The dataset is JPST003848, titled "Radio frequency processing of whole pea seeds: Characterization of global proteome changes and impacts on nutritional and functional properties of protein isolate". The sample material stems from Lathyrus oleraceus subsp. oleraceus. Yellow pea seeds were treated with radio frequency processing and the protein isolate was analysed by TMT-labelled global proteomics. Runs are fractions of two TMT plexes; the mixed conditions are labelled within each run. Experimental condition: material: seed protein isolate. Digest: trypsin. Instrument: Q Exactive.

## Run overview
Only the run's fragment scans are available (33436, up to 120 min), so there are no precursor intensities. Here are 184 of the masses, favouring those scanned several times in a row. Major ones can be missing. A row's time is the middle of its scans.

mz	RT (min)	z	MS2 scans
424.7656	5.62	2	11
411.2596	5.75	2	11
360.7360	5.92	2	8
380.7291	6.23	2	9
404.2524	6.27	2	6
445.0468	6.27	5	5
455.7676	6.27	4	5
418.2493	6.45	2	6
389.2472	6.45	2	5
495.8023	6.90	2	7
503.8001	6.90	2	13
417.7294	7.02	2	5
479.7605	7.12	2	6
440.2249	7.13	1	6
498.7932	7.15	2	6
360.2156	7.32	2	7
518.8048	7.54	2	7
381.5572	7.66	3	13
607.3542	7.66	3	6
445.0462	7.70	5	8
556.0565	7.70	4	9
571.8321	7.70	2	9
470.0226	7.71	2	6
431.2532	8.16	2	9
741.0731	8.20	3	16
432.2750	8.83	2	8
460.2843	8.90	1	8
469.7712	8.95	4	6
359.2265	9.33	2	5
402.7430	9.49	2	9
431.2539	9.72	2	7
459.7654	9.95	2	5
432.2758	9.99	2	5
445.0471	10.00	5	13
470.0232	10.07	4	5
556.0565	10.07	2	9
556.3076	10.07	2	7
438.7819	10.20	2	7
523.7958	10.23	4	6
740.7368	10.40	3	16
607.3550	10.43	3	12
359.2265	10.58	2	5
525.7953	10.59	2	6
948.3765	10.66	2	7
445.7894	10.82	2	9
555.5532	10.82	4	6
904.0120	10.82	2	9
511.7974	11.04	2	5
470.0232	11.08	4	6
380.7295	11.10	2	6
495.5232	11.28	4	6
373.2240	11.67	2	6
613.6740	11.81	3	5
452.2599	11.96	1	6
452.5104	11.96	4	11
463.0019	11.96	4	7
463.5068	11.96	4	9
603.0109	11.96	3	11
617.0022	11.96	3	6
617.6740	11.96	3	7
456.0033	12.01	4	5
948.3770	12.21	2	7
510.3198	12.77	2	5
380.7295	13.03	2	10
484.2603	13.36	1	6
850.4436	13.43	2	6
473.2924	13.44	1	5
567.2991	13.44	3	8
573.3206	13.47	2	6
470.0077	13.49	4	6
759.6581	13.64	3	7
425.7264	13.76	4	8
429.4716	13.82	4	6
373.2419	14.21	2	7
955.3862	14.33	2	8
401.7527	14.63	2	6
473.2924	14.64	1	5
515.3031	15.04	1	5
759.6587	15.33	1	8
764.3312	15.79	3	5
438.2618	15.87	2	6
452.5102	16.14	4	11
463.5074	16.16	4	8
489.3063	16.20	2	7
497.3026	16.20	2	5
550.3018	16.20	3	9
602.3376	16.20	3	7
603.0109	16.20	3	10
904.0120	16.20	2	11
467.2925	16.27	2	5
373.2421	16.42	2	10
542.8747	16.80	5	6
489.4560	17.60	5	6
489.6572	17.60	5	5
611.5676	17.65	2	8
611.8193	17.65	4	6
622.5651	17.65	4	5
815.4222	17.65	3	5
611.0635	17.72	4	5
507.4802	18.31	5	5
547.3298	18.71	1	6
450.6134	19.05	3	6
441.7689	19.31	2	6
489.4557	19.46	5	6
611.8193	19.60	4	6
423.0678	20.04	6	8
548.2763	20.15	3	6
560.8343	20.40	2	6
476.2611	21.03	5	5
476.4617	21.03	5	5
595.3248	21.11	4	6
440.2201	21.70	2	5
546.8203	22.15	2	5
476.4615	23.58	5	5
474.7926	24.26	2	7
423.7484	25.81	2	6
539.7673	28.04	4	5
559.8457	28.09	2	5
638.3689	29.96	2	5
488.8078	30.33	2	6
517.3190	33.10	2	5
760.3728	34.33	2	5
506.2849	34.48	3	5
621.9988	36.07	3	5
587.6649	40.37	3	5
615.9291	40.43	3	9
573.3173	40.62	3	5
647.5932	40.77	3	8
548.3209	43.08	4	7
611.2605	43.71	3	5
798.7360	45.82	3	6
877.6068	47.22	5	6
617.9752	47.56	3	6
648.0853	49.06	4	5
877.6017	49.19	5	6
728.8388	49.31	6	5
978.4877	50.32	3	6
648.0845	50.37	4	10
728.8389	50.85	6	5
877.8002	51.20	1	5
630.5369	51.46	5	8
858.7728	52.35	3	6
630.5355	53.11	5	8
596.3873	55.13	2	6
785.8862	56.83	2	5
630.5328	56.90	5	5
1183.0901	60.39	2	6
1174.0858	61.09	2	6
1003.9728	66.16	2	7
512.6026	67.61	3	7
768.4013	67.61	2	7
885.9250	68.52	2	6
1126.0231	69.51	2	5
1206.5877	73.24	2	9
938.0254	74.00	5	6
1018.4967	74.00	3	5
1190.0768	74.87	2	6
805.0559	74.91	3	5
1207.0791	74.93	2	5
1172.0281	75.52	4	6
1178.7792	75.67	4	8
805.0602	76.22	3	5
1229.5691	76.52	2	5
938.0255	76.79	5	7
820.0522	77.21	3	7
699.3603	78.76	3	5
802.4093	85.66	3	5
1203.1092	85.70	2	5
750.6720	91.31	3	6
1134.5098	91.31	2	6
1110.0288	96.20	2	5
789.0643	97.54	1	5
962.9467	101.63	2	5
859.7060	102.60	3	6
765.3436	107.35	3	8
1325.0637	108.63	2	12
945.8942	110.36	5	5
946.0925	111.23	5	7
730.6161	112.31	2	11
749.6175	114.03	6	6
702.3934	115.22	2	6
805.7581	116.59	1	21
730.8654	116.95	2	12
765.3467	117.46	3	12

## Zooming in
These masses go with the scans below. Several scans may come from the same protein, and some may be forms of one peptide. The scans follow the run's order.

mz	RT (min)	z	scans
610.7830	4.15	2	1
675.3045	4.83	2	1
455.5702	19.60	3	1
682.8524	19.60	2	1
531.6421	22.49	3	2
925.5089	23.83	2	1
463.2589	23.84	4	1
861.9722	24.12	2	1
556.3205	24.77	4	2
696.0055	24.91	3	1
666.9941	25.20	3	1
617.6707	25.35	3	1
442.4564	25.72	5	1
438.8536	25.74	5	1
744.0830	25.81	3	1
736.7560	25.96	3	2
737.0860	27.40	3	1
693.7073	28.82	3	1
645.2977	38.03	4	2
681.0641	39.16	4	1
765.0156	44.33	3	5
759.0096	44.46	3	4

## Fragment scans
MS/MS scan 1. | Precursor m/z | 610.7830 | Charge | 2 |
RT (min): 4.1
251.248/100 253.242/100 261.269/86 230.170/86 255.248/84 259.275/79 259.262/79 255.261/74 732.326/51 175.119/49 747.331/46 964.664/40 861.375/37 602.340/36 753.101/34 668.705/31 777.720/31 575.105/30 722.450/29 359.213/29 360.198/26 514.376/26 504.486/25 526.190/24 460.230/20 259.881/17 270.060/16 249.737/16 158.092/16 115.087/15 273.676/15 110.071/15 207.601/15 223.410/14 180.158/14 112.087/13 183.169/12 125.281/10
Call: (tmt)-EDEEEGQR
Confidence in the match: confident
Protein: Convicilin (cvc, Q9M3X6)
Annotated peaks: Imm-R-NH3 112.087 | y_1-NH3 158.092 | y_1 175.119 | tag ion 230.170 | b_1 359.213 | y_3 360.198 | b_4 732.326 | y_6 747.331 | b_5 861.375

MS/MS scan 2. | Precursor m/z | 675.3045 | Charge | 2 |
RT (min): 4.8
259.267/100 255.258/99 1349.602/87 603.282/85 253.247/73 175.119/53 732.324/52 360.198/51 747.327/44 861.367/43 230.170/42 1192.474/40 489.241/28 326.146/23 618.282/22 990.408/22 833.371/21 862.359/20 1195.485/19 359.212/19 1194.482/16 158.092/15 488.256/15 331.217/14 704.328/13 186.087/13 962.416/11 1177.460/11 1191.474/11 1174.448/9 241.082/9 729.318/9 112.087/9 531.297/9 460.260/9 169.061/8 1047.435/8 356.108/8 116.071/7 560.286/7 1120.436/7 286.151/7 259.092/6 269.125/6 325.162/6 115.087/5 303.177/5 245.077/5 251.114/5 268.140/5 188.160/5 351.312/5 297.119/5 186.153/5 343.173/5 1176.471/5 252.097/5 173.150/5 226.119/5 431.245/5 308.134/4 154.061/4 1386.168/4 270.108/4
Compared with scan 1, this peptide measures about 129.04 Da heavier. Shared peaks include scan 1's b_1, y_1, y_3 and y_6. Moved by the same mass: that scan's b_4 to 861.367 (b_5 here), b_5 to 990.408 (b_6 here).
Call: (tmt)-EEDEEEGQR
Confidence in the match: confident
Protein: Convicilin (cvc, Q9M3X6)
Annotated peaks: Imm-R-NH3 112.087 | y_1-NH3 158.092 | y_1 175.119 | internal-GQ 186.087 | tag ion 230.170 | internal-EE-H2O 241.082 | internal-ED 245.077 | internal-EE 259.092 | y_2-NH3 286.151 | y_2 303.177 | a_1 331.217 | y_3-NH3 343.173 | b_1 359.212 | y_3 360.198 | a_2 460.260 | b_2 488.256 | y_4 489.241 | b_3 603.282 | y_5 618.282 | a_4 704.328 | y_6-H2O 729.318 | b_4 732.324 | y_6 747.327 | a_5 833.371 | b_5 861.367 | y_7 862.359 | a_6 962.416 | b_6 990.408 | b_7 1047.435 | precursor 1349.602

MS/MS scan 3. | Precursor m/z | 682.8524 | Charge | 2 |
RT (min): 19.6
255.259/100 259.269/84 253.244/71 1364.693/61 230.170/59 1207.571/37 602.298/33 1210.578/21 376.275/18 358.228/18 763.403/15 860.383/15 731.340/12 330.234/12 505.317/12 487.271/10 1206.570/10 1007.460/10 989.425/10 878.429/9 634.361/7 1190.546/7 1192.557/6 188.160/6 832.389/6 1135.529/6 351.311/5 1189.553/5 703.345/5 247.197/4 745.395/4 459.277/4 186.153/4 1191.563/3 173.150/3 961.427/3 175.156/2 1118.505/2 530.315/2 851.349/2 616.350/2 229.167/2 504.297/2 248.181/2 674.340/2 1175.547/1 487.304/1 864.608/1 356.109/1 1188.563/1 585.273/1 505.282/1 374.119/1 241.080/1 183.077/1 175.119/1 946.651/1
Call: (tmt)-QEDEEEK(tmt)
Confidence in the match: confident
Protein: Convicilin (cvc, Q9M3X6)
Annotated peaks: tag ion 230.170 | a_1 330.234 | internal-EDE-H2O 356.109 | b_1 358.228 | internal-EDE 374.119 | y_1 376.275 | a_2 459.277 | b_2 487.271 | y_2-H2O 487.304 | y_2 505.317 | b_3-NH3 585.273 | b_3 602.298 | y_3-H2O 616.350 | y_3 634.361 | precursor-NH3^2 674.340 | a_4 703.345 | b_4 731.340 | y_4-H2O 745.395 | y_4 763.403 | a_5 832.389 | b_5 860.383 | y_5 878.429 | a_6 961.427 | b_6 989.425 | precursor 1364.693

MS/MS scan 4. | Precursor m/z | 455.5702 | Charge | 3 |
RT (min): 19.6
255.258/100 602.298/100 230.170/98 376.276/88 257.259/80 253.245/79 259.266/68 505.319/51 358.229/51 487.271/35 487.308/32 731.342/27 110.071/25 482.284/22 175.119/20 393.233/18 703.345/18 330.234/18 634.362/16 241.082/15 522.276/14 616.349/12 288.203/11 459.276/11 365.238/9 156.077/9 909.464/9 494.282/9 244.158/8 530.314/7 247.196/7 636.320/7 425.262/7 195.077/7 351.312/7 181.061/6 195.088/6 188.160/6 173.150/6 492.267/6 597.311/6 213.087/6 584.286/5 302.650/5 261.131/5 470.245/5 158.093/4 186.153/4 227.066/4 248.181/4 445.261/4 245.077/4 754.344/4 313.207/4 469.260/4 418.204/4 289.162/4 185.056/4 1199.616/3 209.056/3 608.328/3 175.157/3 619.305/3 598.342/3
Same neutral mass as scan 3, at another charge and at about the same time. Shared peaks include scan 3's b_1, b_2, b_3, b_4, y_1, y_2 and y_3.
Call: (tmt)-QEDEEEK(tmt)
Confidence in the match: confident
Protein: Convicilin (cvc, Q9M3X6)
Annotated peaks: tag ion 230.170 | y_2-H2O^2 244.158 | a_1 330.234 | b_1 358.229 | y_1 376.276 | a_2 459.276 | b_2-H2O 469.260 | b_2-NH3 470.245 | b_2 487.271 | y_2-H2O 487.308 | y_2 505.319 | b_3-H2O 584.286 | b_3 602.298 | y_3-H2O 616.349 | y_3 634.362 | a_4 703.345 | b_4 731.342

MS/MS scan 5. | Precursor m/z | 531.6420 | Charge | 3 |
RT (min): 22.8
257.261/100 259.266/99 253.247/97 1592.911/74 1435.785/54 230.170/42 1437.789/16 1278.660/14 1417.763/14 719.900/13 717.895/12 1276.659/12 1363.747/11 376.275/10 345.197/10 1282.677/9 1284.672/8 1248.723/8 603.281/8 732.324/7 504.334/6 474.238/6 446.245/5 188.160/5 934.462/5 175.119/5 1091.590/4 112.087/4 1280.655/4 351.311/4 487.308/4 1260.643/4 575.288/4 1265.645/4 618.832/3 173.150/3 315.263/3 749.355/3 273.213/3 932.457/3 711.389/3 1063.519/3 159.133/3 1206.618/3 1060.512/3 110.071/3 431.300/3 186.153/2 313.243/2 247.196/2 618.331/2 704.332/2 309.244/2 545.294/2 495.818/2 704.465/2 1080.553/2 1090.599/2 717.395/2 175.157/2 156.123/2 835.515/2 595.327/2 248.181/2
Call: (tmt)-DEEEK(tmt)QK(tmt)
Confidence in the match: probable
Protein: Convicilin (cvc, Q9M3X6)
Annotated peaks: tag ion 230.170 | b_1 345.197 | y_1 376.275 | y_3^2 431.300 | a_2 446.245 | b_2 474.238 | y_2-NH3 487.308 | y_4^2 495.818 | y_2 504.334 | b_5^2 545.294 | a_3 575.288 | b_3 603.281 | a_4 704.332 | b_4 732.324 | y_6 1248.723 | precursor 1592.911

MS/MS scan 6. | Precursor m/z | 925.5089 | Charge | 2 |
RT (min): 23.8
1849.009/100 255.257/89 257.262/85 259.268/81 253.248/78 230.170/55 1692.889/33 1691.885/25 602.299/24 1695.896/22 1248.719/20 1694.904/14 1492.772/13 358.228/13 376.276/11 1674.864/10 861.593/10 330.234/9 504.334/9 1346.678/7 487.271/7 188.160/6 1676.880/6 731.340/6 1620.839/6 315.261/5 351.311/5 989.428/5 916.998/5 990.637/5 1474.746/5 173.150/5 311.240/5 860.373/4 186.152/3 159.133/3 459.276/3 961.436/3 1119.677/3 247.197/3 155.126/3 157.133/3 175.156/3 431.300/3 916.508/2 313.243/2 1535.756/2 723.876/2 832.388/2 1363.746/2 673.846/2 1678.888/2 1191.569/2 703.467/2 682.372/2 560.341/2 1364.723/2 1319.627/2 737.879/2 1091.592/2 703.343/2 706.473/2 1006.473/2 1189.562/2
Relative to scan 5, the neutral mass is about 257.10 Da heavier. Shared peaks include scan 5's y_1, y_2 and y_6. Moved by the same mass, divided by the ion's charge: that scan's b_1 to 602.299 (b_3 here), b_2 to 731.340 (b_4 here), b_4 to 989.428 (b_6 here), b_5^2 to 673.846 (b_7^2 here).
Call: (tmt)-QEDEEEK(tmt)QK(tmt)
Confidence in the match: confident
Protein: Convicilin (cvc, Q9M3X6)
Annotated peaks: tag ion 230.170 | a_1 330.234 | b_1 358.228 | y_1 376.276 | a_2 459.276 | b_2 487.271 | y_2 504.334 | y_5^2 560.341 | b_3 602.299 | b_7^2 673.846 | y_7^2 682.372 | a_4 703.343 | b_4 731.340 | b_8^2 737.879 | y_3 861.593 | precursor-H2O^2 916.508 | precursor-NH3^2 916.998 | a_6 961.436 | b_6 989.428 | y_4 990.637 | y_5 1119.677 | y_6 1248.719 | b_7 1346.678 | y_7 1363.746 | b_8 1474.746

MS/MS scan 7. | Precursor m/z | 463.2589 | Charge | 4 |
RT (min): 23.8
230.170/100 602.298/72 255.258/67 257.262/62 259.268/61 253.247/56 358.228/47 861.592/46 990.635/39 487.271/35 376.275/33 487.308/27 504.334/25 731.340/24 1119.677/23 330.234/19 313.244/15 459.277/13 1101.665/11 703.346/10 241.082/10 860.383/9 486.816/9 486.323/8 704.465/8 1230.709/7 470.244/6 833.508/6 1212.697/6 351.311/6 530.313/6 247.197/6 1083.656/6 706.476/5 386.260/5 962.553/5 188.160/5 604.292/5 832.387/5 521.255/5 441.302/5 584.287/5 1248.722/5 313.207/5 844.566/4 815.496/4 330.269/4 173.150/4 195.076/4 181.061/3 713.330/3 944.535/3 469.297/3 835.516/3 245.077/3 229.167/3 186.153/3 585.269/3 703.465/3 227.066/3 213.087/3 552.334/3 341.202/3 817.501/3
The same neutral mass as scan 6, at another charge and at about the same time. The peaks in common include scan 6's b_3, b_4, y_1, y_2, y_3, y_4, y_5 and y_6.
Call: (tmt)-QEDEEEK(tmt)QK(tmt)
Confidence in the match: confident
Protein: Convicilin (cvc, Q9M3X6)
Annotated peaks: internal-ED-H2O 227.066 | tag ion 230.170 | internal-ED 245.077 | a_1 330.234 | b_1 358.228 | y_1 376.275 | a_2 459.277 | b_2-NH3 470.244 | y_2-H2O 486.323 | y_4-H2O^2 486.816 | b_2 487.271 | y_2-NH3 487.308 | y_2 504.334 | b_3-H2O 584.287 | b_3-NH3 585.269 | b_3 602.298 | a_4 703.346 | b_4-H2O 713.330 | b_4 731.340 | a_5 832.387 | y_3-NH3 844.566 | b_5 860.383 | y_3 861.592 | y_4 990.635 | y_5-H2O 1101.665 | y_5 1119.677 | y_6-H2O 1230.709 | y_6 1248.722

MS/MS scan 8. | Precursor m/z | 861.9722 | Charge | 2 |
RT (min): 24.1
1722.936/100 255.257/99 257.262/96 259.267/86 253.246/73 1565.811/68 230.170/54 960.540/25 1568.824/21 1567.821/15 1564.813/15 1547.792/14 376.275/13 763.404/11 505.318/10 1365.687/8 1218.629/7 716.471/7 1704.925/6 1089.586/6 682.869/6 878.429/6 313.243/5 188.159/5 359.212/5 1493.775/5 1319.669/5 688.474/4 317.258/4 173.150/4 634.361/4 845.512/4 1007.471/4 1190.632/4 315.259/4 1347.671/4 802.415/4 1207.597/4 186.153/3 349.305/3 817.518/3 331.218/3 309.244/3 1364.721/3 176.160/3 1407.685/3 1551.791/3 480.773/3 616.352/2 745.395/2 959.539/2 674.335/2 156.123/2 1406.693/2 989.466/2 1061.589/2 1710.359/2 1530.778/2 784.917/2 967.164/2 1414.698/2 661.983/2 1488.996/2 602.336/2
Call: (tmt)-EK(tmt)EDEEEK(tmt)
Confidence in the match: confident
Protein: Convicilin (cvc, Q9M3X6)
Annotated peaks: tag ion 230.170 | a_1 331.218 | b_1 359.212 | y_1 376.275 | b_4^2 480.773 | y_2 505.318 | y_3-H2O 616.352 | y_3 634.361 | b_7^2 674.335 | y_7^2 682.869 | a_2 688.474 | b_2 716.471 | y_4-H2O 745.395 | y_4 763.404 | a_3 817.518 | b_3 845.512 | y_5 878.429 | b_4 960.540 | y_6-H2O 989.466 | y_6 1007.471 | a_5 1061.589 | b_5 1089.586 | a_6 1190.632 | b_6 1218.629 | a_7 1319.669 | b_7 1347.671 | y_7 1364.721 | precursor 1722.936

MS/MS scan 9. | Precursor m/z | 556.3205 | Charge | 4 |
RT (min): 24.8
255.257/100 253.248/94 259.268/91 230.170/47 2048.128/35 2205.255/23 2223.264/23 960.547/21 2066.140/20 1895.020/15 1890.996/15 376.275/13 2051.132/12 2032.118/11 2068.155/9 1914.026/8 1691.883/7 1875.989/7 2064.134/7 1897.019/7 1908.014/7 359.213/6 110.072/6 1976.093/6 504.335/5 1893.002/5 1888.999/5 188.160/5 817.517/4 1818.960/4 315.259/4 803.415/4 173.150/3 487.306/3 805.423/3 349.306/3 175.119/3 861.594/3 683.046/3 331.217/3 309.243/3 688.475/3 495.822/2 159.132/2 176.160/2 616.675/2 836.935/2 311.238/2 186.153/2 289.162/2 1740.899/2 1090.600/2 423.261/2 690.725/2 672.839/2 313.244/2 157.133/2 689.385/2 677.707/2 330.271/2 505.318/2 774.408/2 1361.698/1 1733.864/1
Call: (tmt)-EK(tmt)EDEE(me)EK(tmt)QK(tmt)
Confidence in the match: unlikely
Alternatives: (tmt)-EK(tmt)EDE(me)EEK(tmt)QK(tmt) (unlikely)
Positional isomers that this scan does not fully resolve.
Protein: Convicilin (cvc, Q9M3X6), if the peptide is right
Annotated peaks (first sequence): tag ion 230.170 | a_1 331.217 | b_1 359.213 | y_1 376.275 | b_3^2 423.261 | y_2-NH3 487.306 | y_4^2 495.822 | y_2 504.335 | b_7-NH3^2 672.839 | a_2 688.475 | y_7^2 689.385 | a_3 817.517 | y_3 861.594 | b_4 960.547 | b_7 1361.698

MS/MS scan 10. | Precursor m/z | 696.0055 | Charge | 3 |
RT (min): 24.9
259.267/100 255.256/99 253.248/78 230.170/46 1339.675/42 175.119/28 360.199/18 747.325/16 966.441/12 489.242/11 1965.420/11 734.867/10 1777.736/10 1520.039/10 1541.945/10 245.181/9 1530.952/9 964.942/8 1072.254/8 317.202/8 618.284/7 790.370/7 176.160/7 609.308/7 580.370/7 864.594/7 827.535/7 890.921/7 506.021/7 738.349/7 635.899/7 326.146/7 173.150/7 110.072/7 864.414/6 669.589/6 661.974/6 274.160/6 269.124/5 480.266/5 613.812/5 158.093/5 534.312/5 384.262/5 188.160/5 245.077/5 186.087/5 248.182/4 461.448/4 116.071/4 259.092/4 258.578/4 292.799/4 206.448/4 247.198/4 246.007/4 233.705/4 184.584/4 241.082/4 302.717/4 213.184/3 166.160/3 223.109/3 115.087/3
Against scan 2, the neutral mass is about 736.40 Da heavier. Recurring here: that scan's y_1, y_3, y_4, y_5 and y_6. Shifted by that mass: scan 2's b_3 to 1339.675 (b_7 here).
Call: (tmt)-SYEK(tmt)EEDEEEGQR
Confidence in the match: probable
Protein: Convicilin (cvc, Q9M3X6)
Annotated peaks: y_1-NH3 158.093 | y_1 175.119 | tag ion 230.170 | b_1 317.202 | y_3 360.199 | b_2 480.266 | y_4 489.242 | b_3 609.308 | y_5 618.284 | b_8^2 734.867 | y_6 747.325 | b_7 1339.675

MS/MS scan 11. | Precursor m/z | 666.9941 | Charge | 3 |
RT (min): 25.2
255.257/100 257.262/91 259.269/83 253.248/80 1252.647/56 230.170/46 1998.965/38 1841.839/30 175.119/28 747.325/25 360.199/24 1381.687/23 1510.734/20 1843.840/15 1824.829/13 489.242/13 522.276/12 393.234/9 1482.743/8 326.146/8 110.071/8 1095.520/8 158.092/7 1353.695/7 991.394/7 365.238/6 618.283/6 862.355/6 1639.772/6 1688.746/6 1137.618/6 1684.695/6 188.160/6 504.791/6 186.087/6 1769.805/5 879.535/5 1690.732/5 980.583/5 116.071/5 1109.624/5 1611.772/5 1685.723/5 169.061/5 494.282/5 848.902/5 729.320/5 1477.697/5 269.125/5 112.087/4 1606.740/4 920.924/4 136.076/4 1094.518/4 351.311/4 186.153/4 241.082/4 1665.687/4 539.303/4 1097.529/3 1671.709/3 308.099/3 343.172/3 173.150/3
Against scan 10, the neutral mass is about 87.03 Da lighter. The peaks in common include that scan's y_1, y_3, y_4, y_5 and y_6. Shifted by that mass: that scan's b_2 to 393.234 (b_1 here), b_3 to 522.276 (b_2 here), b_7 to 1252.647 (b_6 here).
Call: (tmt)-YEK(tmt)EEDEEEGQR
Confidence in the match: confident
Protein: Convicilin (cvc, Q9M3X6)
Annotated peaks: Imm-R-NH3 112.087 | Imm-Y 136.076 | y_1-NH3 158.092 | y_1 175.119 | tag ion 230.170 | y_3-NH3 343.172 | y_3 360.199 | a_1 365.238 | b_1 393.234 | y_4 489.242 | a_2 494.282 | b_4^2 504.791 | b_2 522.276 | y_5 618.283 | y_6-H2O 729.320 | y_6 747.325 | b_10^2 848.902 | y_7 862.355 | b_3 879.535 | y_8 991.394 | a_5 1109.624 | b_5 1137.618 | b_6 1252.647 | a_7 1353.695 | b_7 1381.687 | y_10 1477.697 | a_8 1482.743 | b_8 1510.734 | y_11 1606.740 | a_9 1611.772 | b_9 1639.772 | precursor 1998.965

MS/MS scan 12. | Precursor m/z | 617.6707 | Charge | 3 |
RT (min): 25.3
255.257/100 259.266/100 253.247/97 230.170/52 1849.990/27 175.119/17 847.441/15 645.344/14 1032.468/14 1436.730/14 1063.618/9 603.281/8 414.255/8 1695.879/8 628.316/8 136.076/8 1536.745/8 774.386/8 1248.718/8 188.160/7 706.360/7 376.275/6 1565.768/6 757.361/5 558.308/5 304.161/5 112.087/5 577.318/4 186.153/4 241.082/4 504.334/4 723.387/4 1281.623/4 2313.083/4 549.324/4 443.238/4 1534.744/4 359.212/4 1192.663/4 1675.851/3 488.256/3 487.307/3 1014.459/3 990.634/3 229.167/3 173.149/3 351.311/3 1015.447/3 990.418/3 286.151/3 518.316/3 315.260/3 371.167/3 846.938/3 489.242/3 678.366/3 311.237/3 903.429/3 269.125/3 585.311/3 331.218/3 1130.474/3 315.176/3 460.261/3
Relative to scan 5, this peptide measures about 258.09 Da heavier. Recurring here: that scan's y_1, y_2 and y_6. Moved by the same mass: scan 5's b_1 to 603.281 (b_3 here), b_4 to 990.418 (b_6 here).
Call: (tmt)-EEDEEEK(tmt)QK(tmt)
Confidence in the match: probable
Protein: Convicilin (cvc, Q9M3X6) (or a close relative)
Annotated peaks: tag ion 230.170 | a_1 331.218 | b_1 359.212 | y_1 376.275 | a_2 460.261 | y_2-NH3 487.307 | b_2 488.256 | y_2 504.334 | b_3 603.281 | b_6 990.418 | y_4 990.634 | y_6 1248.718

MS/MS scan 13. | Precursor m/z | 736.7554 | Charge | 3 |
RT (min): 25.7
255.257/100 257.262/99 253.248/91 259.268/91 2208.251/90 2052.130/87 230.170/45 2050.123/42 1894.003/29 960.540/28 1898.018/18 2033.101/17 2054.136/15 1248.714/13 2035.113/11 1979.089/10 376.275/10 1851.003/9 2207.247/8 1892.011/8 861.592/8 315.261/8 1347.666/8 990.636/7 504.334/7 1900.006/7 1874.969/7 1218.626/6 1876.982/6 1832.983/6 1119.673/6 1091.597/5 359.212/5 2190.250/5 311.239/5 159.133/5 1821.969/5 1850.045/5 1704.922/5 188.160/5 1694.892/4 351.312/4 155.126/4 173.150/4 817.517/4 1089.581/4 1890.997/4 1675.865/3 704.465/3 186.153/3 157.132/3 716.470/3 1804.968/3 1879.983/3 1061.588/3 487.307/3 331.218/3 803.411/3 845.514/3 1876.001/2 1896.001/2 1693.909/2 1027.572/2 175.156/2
Against scan 8, this peptide measures about 485.31 Da heavier. Recurring here: scan 8's b_1, b_2, b_3, b_4, b_5, b_6, b_7 and y_1. Moved by the same mass: scan 8's y_2 to 990.636 (y_4 here), y_3 to 1119.673 (y_5 here), y_4 to 1248.714 (y_6 here), y_7 to 1850.045 (y_9 here).
Call: (tmt)-EK(tmt)EDEEEK(tmt)QK(tmt)
Confidence in the match: probable
Protein: Convicilin (cvc, Q9M3X6)
Annotated peaks: tag ion 230.170 | a_1 331.218 | b_1 359.212 | y_1 376.275 | y_2-NH3 487.307 | y_2 504.334 | b_2 716.470 | a_3 817.517 | b_3 845.514 | y_3 861.592 | b_4 960.540 | y_4 990.636 | a_5 1061.588 | b_5 1089.581 | y_5 1119.673 | b_6 1218.626 | y_6 1248.714 | b_7 1347.666 | b_8 1704.922 | b_9 1832.983 | y_9 1850.045 | precursor 2208.251

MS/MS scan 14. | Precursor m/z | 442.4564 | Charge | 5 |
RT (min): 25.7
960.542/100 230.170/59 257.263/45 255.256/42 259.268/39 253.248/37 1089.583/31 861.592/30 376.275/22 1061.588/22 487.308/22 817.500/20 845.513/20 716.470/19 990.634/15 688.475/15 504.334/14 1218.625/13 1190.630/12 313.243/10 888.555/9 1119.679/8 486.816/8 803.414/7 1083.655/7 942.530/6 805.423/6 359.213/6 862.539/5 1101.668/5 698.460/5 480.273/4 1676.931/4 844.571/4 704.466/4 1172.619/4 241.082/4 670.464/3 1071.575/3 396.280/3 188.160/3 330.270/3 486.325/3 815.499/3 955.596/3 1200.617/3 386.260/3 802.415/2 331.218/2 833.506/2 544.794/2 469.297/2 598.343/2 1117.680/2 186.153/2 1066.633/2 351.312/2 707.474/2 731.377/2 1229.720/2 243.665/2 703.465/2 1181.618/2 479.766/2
The same neutral mass as scan 13, at another charge and at about the same time. Recurring here: that scan's b_4, b_5, b_6, y_1, y_2, y_3, y_4 and y_5.
Call: (tmt)-EK(tmt)EDEEEK(tmt)QK(tmt)
Confidence in the match: confident
Protein: Convicilin (cvc, Q9M3X6)
Annotated peaks: tag ion 230.170 | a_1 331.218 | b_1 359.213 | y_1 376.275 | y_2-H2O 486.325 | y_4-H2O^2 486.816 | y_2-NH3 487.308 | y_2 504.334 | a_2 688.475 | b_2-H2O 698.460 | b_2 716.470 | internal-K(tmt)EDE 731.377 | y_3-NH3 844.571 | b_3 845.513 | y_3 861.592 | b_4-H2O 942.530 | b_4 960.542 | y_4 990.634 | a_5 1061.588 | b_5-H2O 1071.575 | b_5 1089.583 | y_5-H2O 1101.668 | y_5 1119.679 | a_6 1190.630 | b_6-H2O 1200.617 | b_6 1218.625

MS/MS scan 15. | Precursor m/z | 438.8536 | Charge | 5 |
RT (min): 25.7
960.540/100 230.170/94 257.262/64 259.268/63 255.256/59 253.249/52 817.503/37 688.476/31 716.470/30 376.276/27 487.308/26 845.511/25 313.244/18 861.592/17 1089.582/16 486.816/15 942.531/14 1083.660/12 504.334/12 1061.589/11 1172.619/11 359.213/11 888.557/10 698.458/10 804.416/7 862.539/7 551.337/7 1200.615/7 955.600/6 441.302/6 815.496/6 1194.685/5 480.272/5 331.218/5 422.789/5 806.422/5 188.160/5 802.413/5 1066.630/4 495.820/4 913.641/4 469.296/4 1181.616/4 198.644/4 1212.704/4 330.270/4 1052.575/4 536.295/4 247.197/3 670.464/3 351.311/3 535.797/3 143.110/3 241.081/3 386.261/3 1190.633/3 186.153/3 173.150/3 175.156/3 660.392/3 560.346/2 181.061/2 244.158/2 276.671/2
Call: (tmt)-EK(tmt)EDEE(-h2o)EK(tmt)QK(tmt)
Confidence in the match: possible
Alternatives: (tmt)-EK(tmt)EDEEE(-h2o)K(tmt)QK(tmt) (possible)
Positional isomers that this scan does not fully resolve.
Protein: Convicilin (cvc, Q9M3X6)
Annotated peaks (first sequence): tag ion 230.170 | internal-EE(-h2o) 241.081 | y_2-NH3^2 244.158 | a_1 331.218 | b_1 359.213 | y_1 376.276 | y_3-NH3^2 422.789 | y_4-H2O^2 486.816 | y_2-NH3 487.308 | y_4^2 495.820 | y_2 504.334 | b_5-H2O^2 536.295 | y_5^2 551.337 | a_2 688.476 | b_2-H2O 698.458 | b_2 716.470 | b_3 845.511 | y_3 861.592 | b_4-H2O 942.531 | b_4 960.540 | a_5 1061.589 | y_5-H2O 1083.660 | b_5 1089.582 | a_6 1172.619 | b_6 1200.615 | y_6-H2O 1212.704

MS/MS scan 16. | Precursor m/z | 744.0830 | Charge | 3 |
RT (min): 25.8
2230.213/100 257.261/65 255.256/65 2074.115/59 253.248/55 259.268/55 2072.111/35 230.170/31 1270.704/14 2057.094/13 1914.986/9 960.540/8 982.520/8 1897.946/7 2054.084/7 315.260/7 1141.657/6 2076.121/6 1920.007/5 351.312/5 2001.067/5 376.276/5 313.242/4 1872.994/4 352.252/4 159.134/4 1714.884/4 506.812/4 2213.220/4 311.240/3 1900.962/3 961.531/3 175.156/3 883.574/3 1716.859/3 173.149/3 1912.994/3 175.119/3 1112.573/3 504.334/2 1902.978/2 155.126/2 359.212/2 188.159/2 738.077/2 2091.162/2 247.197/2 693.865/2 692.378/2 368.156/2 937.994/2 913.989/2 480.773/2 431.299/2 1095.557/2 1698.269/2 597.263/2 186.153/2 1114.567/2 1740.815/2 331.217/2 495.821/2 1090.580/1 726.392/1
Call: (tmt)-EK(tmt)EDEEEK(tmt)QK(tmt), carrying a sodium ion in place of a proton (+21.982 Da) at an undetermined site
Confidence in the match: possible
Protein: Convicilin (cvc, Q9M3X6), if the peptide is right
Annotated peaks: tag ion 230.170 | a_1 331.217 | b_1 359.212 | y_1 376.276 | y_3^2 431.299 | b_4^2 480.773 | y_2 504.334 | y_4^2 506.812 | precursor-H2O^3 738.077 | b_4 960.540 | y_5 1141.657 | y_6 1270.704

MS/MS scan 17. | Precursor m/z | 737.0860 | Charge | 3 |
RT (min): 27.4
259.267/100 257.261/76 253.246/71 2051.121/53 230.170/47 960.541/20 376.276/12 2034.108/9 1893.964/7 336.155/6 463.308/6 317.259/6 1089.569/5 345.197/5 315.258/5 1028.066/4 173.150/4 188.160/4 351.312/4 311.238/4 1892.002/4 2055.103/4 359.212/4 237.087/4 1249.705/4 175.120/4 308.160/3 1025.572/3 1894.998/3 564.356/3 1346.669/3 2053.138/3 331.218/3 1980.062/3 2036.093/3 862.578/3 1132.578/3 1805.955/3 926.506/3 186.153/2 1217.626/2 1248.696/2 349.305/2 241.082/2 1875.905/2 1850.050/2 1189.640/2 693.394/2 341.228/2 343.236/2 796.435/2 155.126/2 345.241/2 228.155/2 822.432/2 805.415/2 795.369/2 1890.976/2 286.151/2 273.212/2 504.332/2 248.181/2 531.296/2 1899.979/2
Compared with scan 14, the neutral mass is about 0.99 Da heavier. The peaks in common include that scan's b_1, b_4 and y_1. Moved by the same mass: scan 14's y_3 to 862.578.
Call: (tmt)-EK(tmt)EDEEEK(tmt)Q(deam)K(tmt)
Confidence in the match: likely
Protein: Convicilin (cvc, Q9M3X6), if the peptide is right
Annotated peaks: tag ion 230.170 | a_1 331.218 | b_1 359.212 | y_1 376.276 | y_3 862.578 | b_4 960.541 | y_6 1249.705

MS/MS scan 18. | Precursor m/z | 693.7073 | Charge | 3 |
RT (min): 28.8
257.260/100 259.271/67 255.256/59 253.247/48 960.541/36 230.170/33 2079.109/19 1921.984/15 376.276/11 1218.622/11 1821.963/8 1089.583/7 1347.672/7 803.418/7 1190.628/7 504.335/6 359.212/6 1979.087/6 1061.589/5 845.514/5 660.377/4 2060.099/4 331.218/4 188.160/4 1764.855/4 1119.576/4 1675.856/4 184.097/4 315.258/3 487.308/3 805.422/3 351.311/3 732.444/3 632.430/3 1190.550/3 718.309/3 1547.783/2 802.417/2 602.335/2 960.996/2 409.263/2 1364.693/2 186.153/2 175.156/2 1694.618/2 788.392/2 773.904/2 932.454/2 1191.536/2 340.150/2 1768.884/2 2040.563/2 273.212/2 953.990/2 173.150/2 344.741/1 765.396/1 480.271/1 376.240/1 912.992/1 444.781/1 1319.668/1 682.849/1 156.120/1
Relative to scan 13, this peptide measures about 129.14 Da lighter. Shared peaks include scan 13's b_1, b_3, b_4, b_5, b_6, b_7, y_1 and y_2. Moved by the same mass: scan 13's y_3 to 732.444, y_6 to 1119.576.
Call: (tmt)-EK(tmt)EDEEEK(succ)QK(tmt)
Confidence in the match: probable
Protein: Convicilin (cvc, Q9M3X6)
Annotated peaks: tag ion 230.170 | a_1 331.218 | b_1 359.212 | y_1 376.276 | y_2-NH3 487.308 | y_2 504.335 | y_3 732.444 | b_8^2 788.392 | b_3 845.514 | b_4 960.541 | a_5 1061.589 | b_5 1089.583 | y_6 1119.576 | a_6 1190.628 | b_6 1218.622 | a_7 1319.668 | b_7 1347.672 | precursor 2079.109

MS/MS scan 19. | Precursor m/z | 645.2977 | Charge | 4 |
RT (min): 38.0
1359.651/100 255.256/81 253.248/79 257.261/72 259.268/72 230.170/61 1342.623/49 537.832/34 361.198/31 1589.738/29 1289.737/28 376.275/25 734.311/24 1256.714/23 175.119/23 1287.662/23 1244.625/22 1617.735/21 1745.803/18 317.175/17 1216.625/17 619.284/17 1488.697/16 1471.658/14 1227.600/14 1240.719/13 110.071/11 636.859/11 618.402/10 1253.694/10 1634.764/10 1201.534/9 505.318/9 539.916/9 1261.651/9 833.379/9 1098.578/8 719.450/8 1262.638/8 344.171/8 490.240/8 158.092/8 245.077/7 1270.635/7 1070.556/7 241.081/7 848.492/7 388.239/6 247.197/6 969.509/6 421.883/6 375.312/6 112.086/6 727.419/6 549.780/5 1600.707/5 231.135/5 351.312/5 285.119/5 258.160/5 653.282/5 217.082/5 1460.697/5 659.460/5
Call: (tmt)-ERWEREEDEEQVDEEWR
Confidence in the match: confident
Protein: Convicilin (cvc, Q9M3X6)
Annotated peaks: Imm-R-NH3 112.086 | y_1-NH3 158.092 | y_1 175.119 | tag ion 230.170 | b_2^2 258.160 | y_2-NH3 344.171 | y_2 361.198 | y_3 490.240 | b_10^3 539.916 | b_6-NH3^2 549.780 | y_4 619.284 | y_5 734.311 | y_6 833.379 | b_5-NH3 969.509 | a_7 1216.625 | b_7-NH3 1227.600 | b_7 1244.625 | b_8-NH3 1342.623 | b_8 1359.651 | a_9 1460.697 | b_9-NH3 1471.658 | b_9 1488.697 | a_10 1589.738 | b_10-NH3 1600.707 | b_10 1617.735 | b_11 1745.803

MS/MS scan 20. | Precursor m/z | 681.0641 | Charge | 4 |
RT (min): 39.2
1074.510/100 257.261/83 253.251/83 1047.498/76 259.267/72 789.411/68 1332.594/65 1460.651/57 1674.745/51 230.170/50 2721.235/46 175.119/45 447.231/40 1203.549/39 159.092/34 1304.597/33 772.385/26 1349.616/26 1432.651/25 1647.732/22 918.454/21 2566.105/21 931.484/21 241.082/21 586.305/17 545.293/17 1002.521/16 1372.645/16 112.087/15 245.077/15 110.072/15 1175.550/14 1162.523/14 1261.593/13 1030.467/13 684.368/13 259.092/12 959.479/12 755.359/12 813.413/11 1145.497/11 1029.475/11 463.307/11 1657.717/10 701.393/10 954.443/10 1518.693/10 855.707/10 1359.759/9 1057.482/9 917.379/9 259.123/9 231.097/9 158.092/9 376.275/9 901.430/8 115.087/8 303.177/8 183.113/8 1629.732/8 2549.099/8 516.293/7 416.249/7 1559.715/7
Call: (tmt)-WEREEDEEQVDEEWRGSQR
Confidence in the match: confident
Protein: Convicilin (cvc, Q9M3X6)
Annotated peaks: Imm-R-NH3 112.087 | y_1-NH3 158.092 | Imm-W 159.092 | y_1 175.119 | tag ion 230.170 | internal-EE-CO 231.097 | internal-EE-H2O 241.082 | internal-ED 245.077 | internal-EE 259.092 | y_2 303.177 | b_1 416.249 | y_4 447.231 | b_2 545.293 | y_5-NH3 586.305 | b_3-NH3 684.368 | b_3 701.393 | y_6-NH3 772.385 | y_6 789.411 | b_4-NH3 813.413 | y_7-NH3 901.430 | y_7 918.454 | a_5 931.484 | b_5 959.479 | y_8-NH3 1030.467 | y_8 1047.498 | b_6-NH3 1057.482 | b_6 1074.510 | y_9-NH3 1145.497 | y_9 1162.523 | a_7 1175.550 | b_7 1203.549 | y_10 1261.593 | a_8 1304.597 | b_8 1332.594 | a_9 1432.651 | b_9 1460.651 | y_12 1518.693 | b_10 1559.715 | y_13-H2O 1629.732 | y_13 1647.732 | b_11-NH3 1657.717 | b_11 1674.745 | precursor 2721.235

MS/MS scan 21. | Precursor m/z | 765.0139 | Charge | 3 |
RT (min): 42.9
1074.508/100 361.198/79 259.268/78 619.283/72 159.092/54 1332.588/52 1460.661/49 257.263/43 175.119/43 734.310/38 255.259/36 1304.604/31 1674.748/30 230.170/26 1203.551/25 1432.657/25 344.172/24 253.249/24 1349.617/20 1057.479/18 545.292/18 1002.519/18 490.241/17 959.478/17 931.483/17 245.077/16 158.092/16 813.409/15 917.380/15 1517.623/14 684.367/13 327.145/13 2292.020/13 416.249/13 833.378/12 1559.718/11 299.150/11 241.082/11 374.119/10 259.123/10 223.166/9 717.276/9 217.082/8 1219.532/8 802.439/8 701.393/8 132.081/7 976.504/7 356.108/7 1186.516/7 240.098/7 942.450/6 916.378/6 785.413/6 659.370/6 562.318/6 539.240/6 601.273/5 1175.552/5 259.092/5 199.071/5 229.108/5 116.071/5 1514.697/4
Compared with scan 19, this peptide measures about 285.14 Da lighter. Shared peaks include scan 19's y_1, y_2, y_3, y_4, y_5 and y_6. Shifted by that mass: scan 19's b_7 to 959.478 (b_5 here), b_8 to 1074.508 (b_6 here), b_9 to 1203.551 (b_7 here), b_10 to 1332.588 (b_8 here), b_11 to 1460.661 (b_9 here).
Call: (tmt)-WEREEDEEQVDEEWR
Confidence in the match: confident
Protein: Convicilin (cvc, Q9M3X6)
Annotated peaks: y_1-NH3 158.092 | Imm-W 159.092 | y_1 175.119 | internal-ED-CO 217.082 | tag ion 230.170 | internal-EE-H2O 241.082 | internal-ED 245.077 | internal-EE 259.092 | y_2-NH3 344.172 | internal-EED-H2O 356.108 | y_2 361.198 | internal-EED 374.119 | b_1 416.249 | y_3 490.241 | b_2 545.292 | y_4-H2O 601.273 | y_4 619.283 | b_3-NH3 684.367 | b_3 701.393 | y_5 734.310 | b_4-NH3 813.409 | y_6 833.378 | a_5 931.483 | b_5-NH3 942.450 | b_5 959.478 | b_6-NH3 1057.479 | b_6 1074.508 | a_7 1175.552 | b_7-NH3 1186.516 | b_7 1203.551 | y_9 1219.532 | a_8 1304.604 | b_8 1332.588 | a_9 1432.657 | b_9 1460.661 | b_10 1559.718 | b_11 1674.748

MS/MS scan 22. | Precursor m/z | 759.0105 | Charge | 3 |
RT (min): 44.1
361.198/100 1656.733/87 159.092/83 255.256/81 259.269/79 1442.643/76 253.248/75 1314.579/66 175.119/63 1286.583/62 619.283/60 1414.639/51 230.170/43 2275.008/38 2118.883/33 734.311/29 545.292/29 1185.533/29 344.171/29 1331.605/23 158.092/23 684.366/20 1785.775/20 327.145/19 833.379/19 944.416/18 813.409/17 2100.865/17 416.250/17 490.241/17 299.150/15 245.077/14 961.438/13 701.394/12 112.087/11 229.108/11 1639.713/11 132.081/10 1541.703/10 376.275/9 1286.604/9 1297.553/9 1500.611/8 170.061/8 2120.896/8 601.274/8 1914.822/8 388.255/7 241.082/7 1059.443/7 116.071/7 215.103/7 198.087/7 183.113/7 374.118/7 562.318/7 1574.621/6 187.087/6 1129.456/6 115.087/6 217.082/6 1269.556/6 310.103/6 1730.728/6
Call: (tmt)-WEREED(-h2o)EEQVDEEWR
Confidence in the match: possible
Alternatives: (tmt)-WEREE(-h2o)DEEQVDEEWR (unlikely); (tmt)-WEREEDE(-h2o)EQVDEEWR (unlikely)
Positional isomers that this scan does not fully resolve.
Protein: Convicilin (cvc, Q9M3X6)
Annotated peaks (first sequence): Imm-R-NH3 112.087 | y_1-NH3 158.092 | Imm-W 159.092 | y_1 175.119 | internal-VD 215.103 | internal-DE-CO 217.082 | tag ion 230.170 | internal-DE 245.077 | y_2-NH3 344.171 | y_2 361.198 | internal-DEE 374.118 | a_1 388.255 | b_1 416.250 | y_3 490.241 | b_2 545.292 | y_4-H2O 601.274 | y_4 619.283 | b_3-NH3 684.366 | b_3 701.394 | y_5 734.311 | b_4-NH3 813.409 | y_6 833.379 | y_7-NH3 944.416 | y_7 961.438 | b_7 1185.533 | a_8 1286.583 | b_8-NH3 1297.553 | b_8 1314.579 | a_9 1414.639 | b_9 1442.643 | b_10 1541.703 | y_12 1574.621 | b_11-NH3 1639.713 | b_11 1656.733 | y_13 1730.728 | b_12 1785.775 | b_13 1914.822 | precursor 2275.008

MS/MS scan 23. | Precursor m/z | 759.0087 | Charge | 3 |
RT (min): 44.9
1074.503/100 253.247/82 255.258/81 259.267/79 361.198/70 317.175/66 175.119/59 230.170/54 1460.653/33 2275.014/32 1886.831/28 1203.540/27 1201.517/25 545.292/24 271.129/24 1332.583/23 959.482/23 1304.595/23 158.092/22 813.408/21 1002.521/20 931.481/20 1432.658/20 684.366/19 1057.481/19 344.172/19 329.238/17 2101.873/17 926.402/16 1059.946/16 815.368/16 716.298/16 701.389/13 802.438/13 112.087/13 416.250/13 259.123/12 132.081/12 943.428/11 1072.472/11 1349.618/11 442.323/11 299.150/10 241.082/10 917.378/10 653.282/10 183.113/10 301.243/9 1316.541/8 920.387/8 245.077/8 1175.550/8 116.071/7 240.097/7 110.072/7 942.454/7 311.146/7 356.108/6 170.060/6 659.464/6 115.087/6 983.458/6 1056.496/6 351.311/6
Call: (tmt)-WEREEDEEQVD(-h2o)EEWR
Confidence in the match: possible
Alternatives: (tmt)-WEREEDEEQVDEE(-h2o)WR (unlikely); (tmt)-WEREEDEEQVDE(-h2o)EWR (unlikely)
Positional isomers that this scan does not fully resolve.
Protein: Convicilin (cvc, Q9M3X6)
Annotated peaks (first sequence): Imm-R-NH3 112.087 | y_1-NH3 158.092 | y_1 175.119 | tag ion 230.170 | internal-ED 245.077 | y_2-NH3 344.172 | internal-D(-h2o)EE 356.108 | y_2 361.198 | b_1 416.250 | b_2 545.292 | b_3-NH3 684.366 | b_3 701.389 | y_5 716.298 | b_4-NH3 813.408 | y_6 815.368 | y_7-NH3 926.402 | a_5 931.481 | b_5-NH3 942.454 | y_7 943.428 | b_5 959.482 | b_6-H2O 1056.496 | b_6-NH3 1057.481 | y_8 1072.472 | b_6 1074.503 | a_7 1175.550 | y_9 1201.517 | b_7 1203.540 | a_8 1304.595 | y_10 1316.541 | b_8 1332.583 | a_9 1432.658 | b_9 1460.653 | precursor 2275.014

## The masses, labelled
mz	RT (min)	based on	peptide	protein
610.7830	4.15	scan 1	(tmt)-EDEEEGQR	cvc
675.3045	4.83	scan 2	(tmt)-EEDEEEGQR	cvc
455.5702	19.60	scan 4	(tmt)-QEDEEEK(tmt)	cvc
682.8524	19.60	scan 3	(tmt)-QEDEEEK(tmt)	cvc
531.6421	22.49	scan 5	(tmt)-DEEEK(tmt)QK(tmt)	cvc
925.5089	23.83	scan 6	(tmt)-QEDEEEK(tmt)QK(tmt)	cvc
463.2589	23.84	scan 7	(tmt)-QEDEEEK(tmt)QK(tmt)	cvc
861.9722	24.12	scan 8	(tmt)-EK(tmt)EDEEEK(tmt)	cvc
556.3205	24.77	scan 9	(tmt)-EK(tmt)EDEE(me)EK(tmt)QK(tmt) (only a guess)	cvc, if the peptide is right
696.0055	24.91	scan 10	(tmt)-SYEK(tmt)EEDEEEGQR	cvc
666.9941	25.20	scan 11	(tmt)-YEK(tmt)EEDEEEGQR	cvc
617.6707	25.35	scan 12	(tmt)-EEDEEEK(tmt)QK(tmt)	cvc (or a close relative)
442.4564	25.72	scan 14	(tmt)-EK(tmt)EDEEEK(tmt)QK(tmt)	cvc
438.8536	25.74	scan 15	(tmt)-EK(tmt)EDEE(-h2o)EK(tmt)QK(tmt) (site uncertain)	cvc
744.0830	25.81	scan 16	(tmt)-EK(tmt)EDEEEK(tmt)QK(tmt) with a sodium ion in place of a proton (+21.982 Da) (unlocalised) (only a guess)	cvc, if the peptide is right
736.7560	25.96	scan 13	(tmt)-EK(tmt)EDEEEK(tmt)QK(tmt)	cvc
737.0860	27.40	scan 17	(tmt)-EK(tmt)EDEEEK(tmt)Q(deam)K(tmt) (uncertain)	cvc, if the peptide is right
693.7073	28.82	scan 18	(tmt)-EK(tmt)EDEEEK(succ)QK(tmt)	cvc
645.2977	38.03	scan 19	(tmt)-ERWEREEDEEQVDEEWR	cvc
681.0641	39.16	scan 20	(tmt)-WEREEDEEQVDEEWRGSQR	cvc
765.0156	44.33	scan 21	(tmt)-WEREEDEEQVDEEWR	cvc
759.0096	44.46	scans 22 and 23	(tmt)-WEREEDEEQVD(-h2o)EEWR (site uncertain)	cvc

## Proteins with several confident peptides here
- Scans 1, 2, 3, 4, 5, 6, 7, 8, 10, 11, 12, 13, 14, 15, 18, 19, 20, 21, 22 and 23: 13 peptides of Convicilin (cvc, Q9M3X6). These scans cover residues 63-75, 99-107, 113-122 and 140-160 of its 613 residues. 1 of the peptides could also come from a close relative. Scans 9, 16 and 17 may belong here too.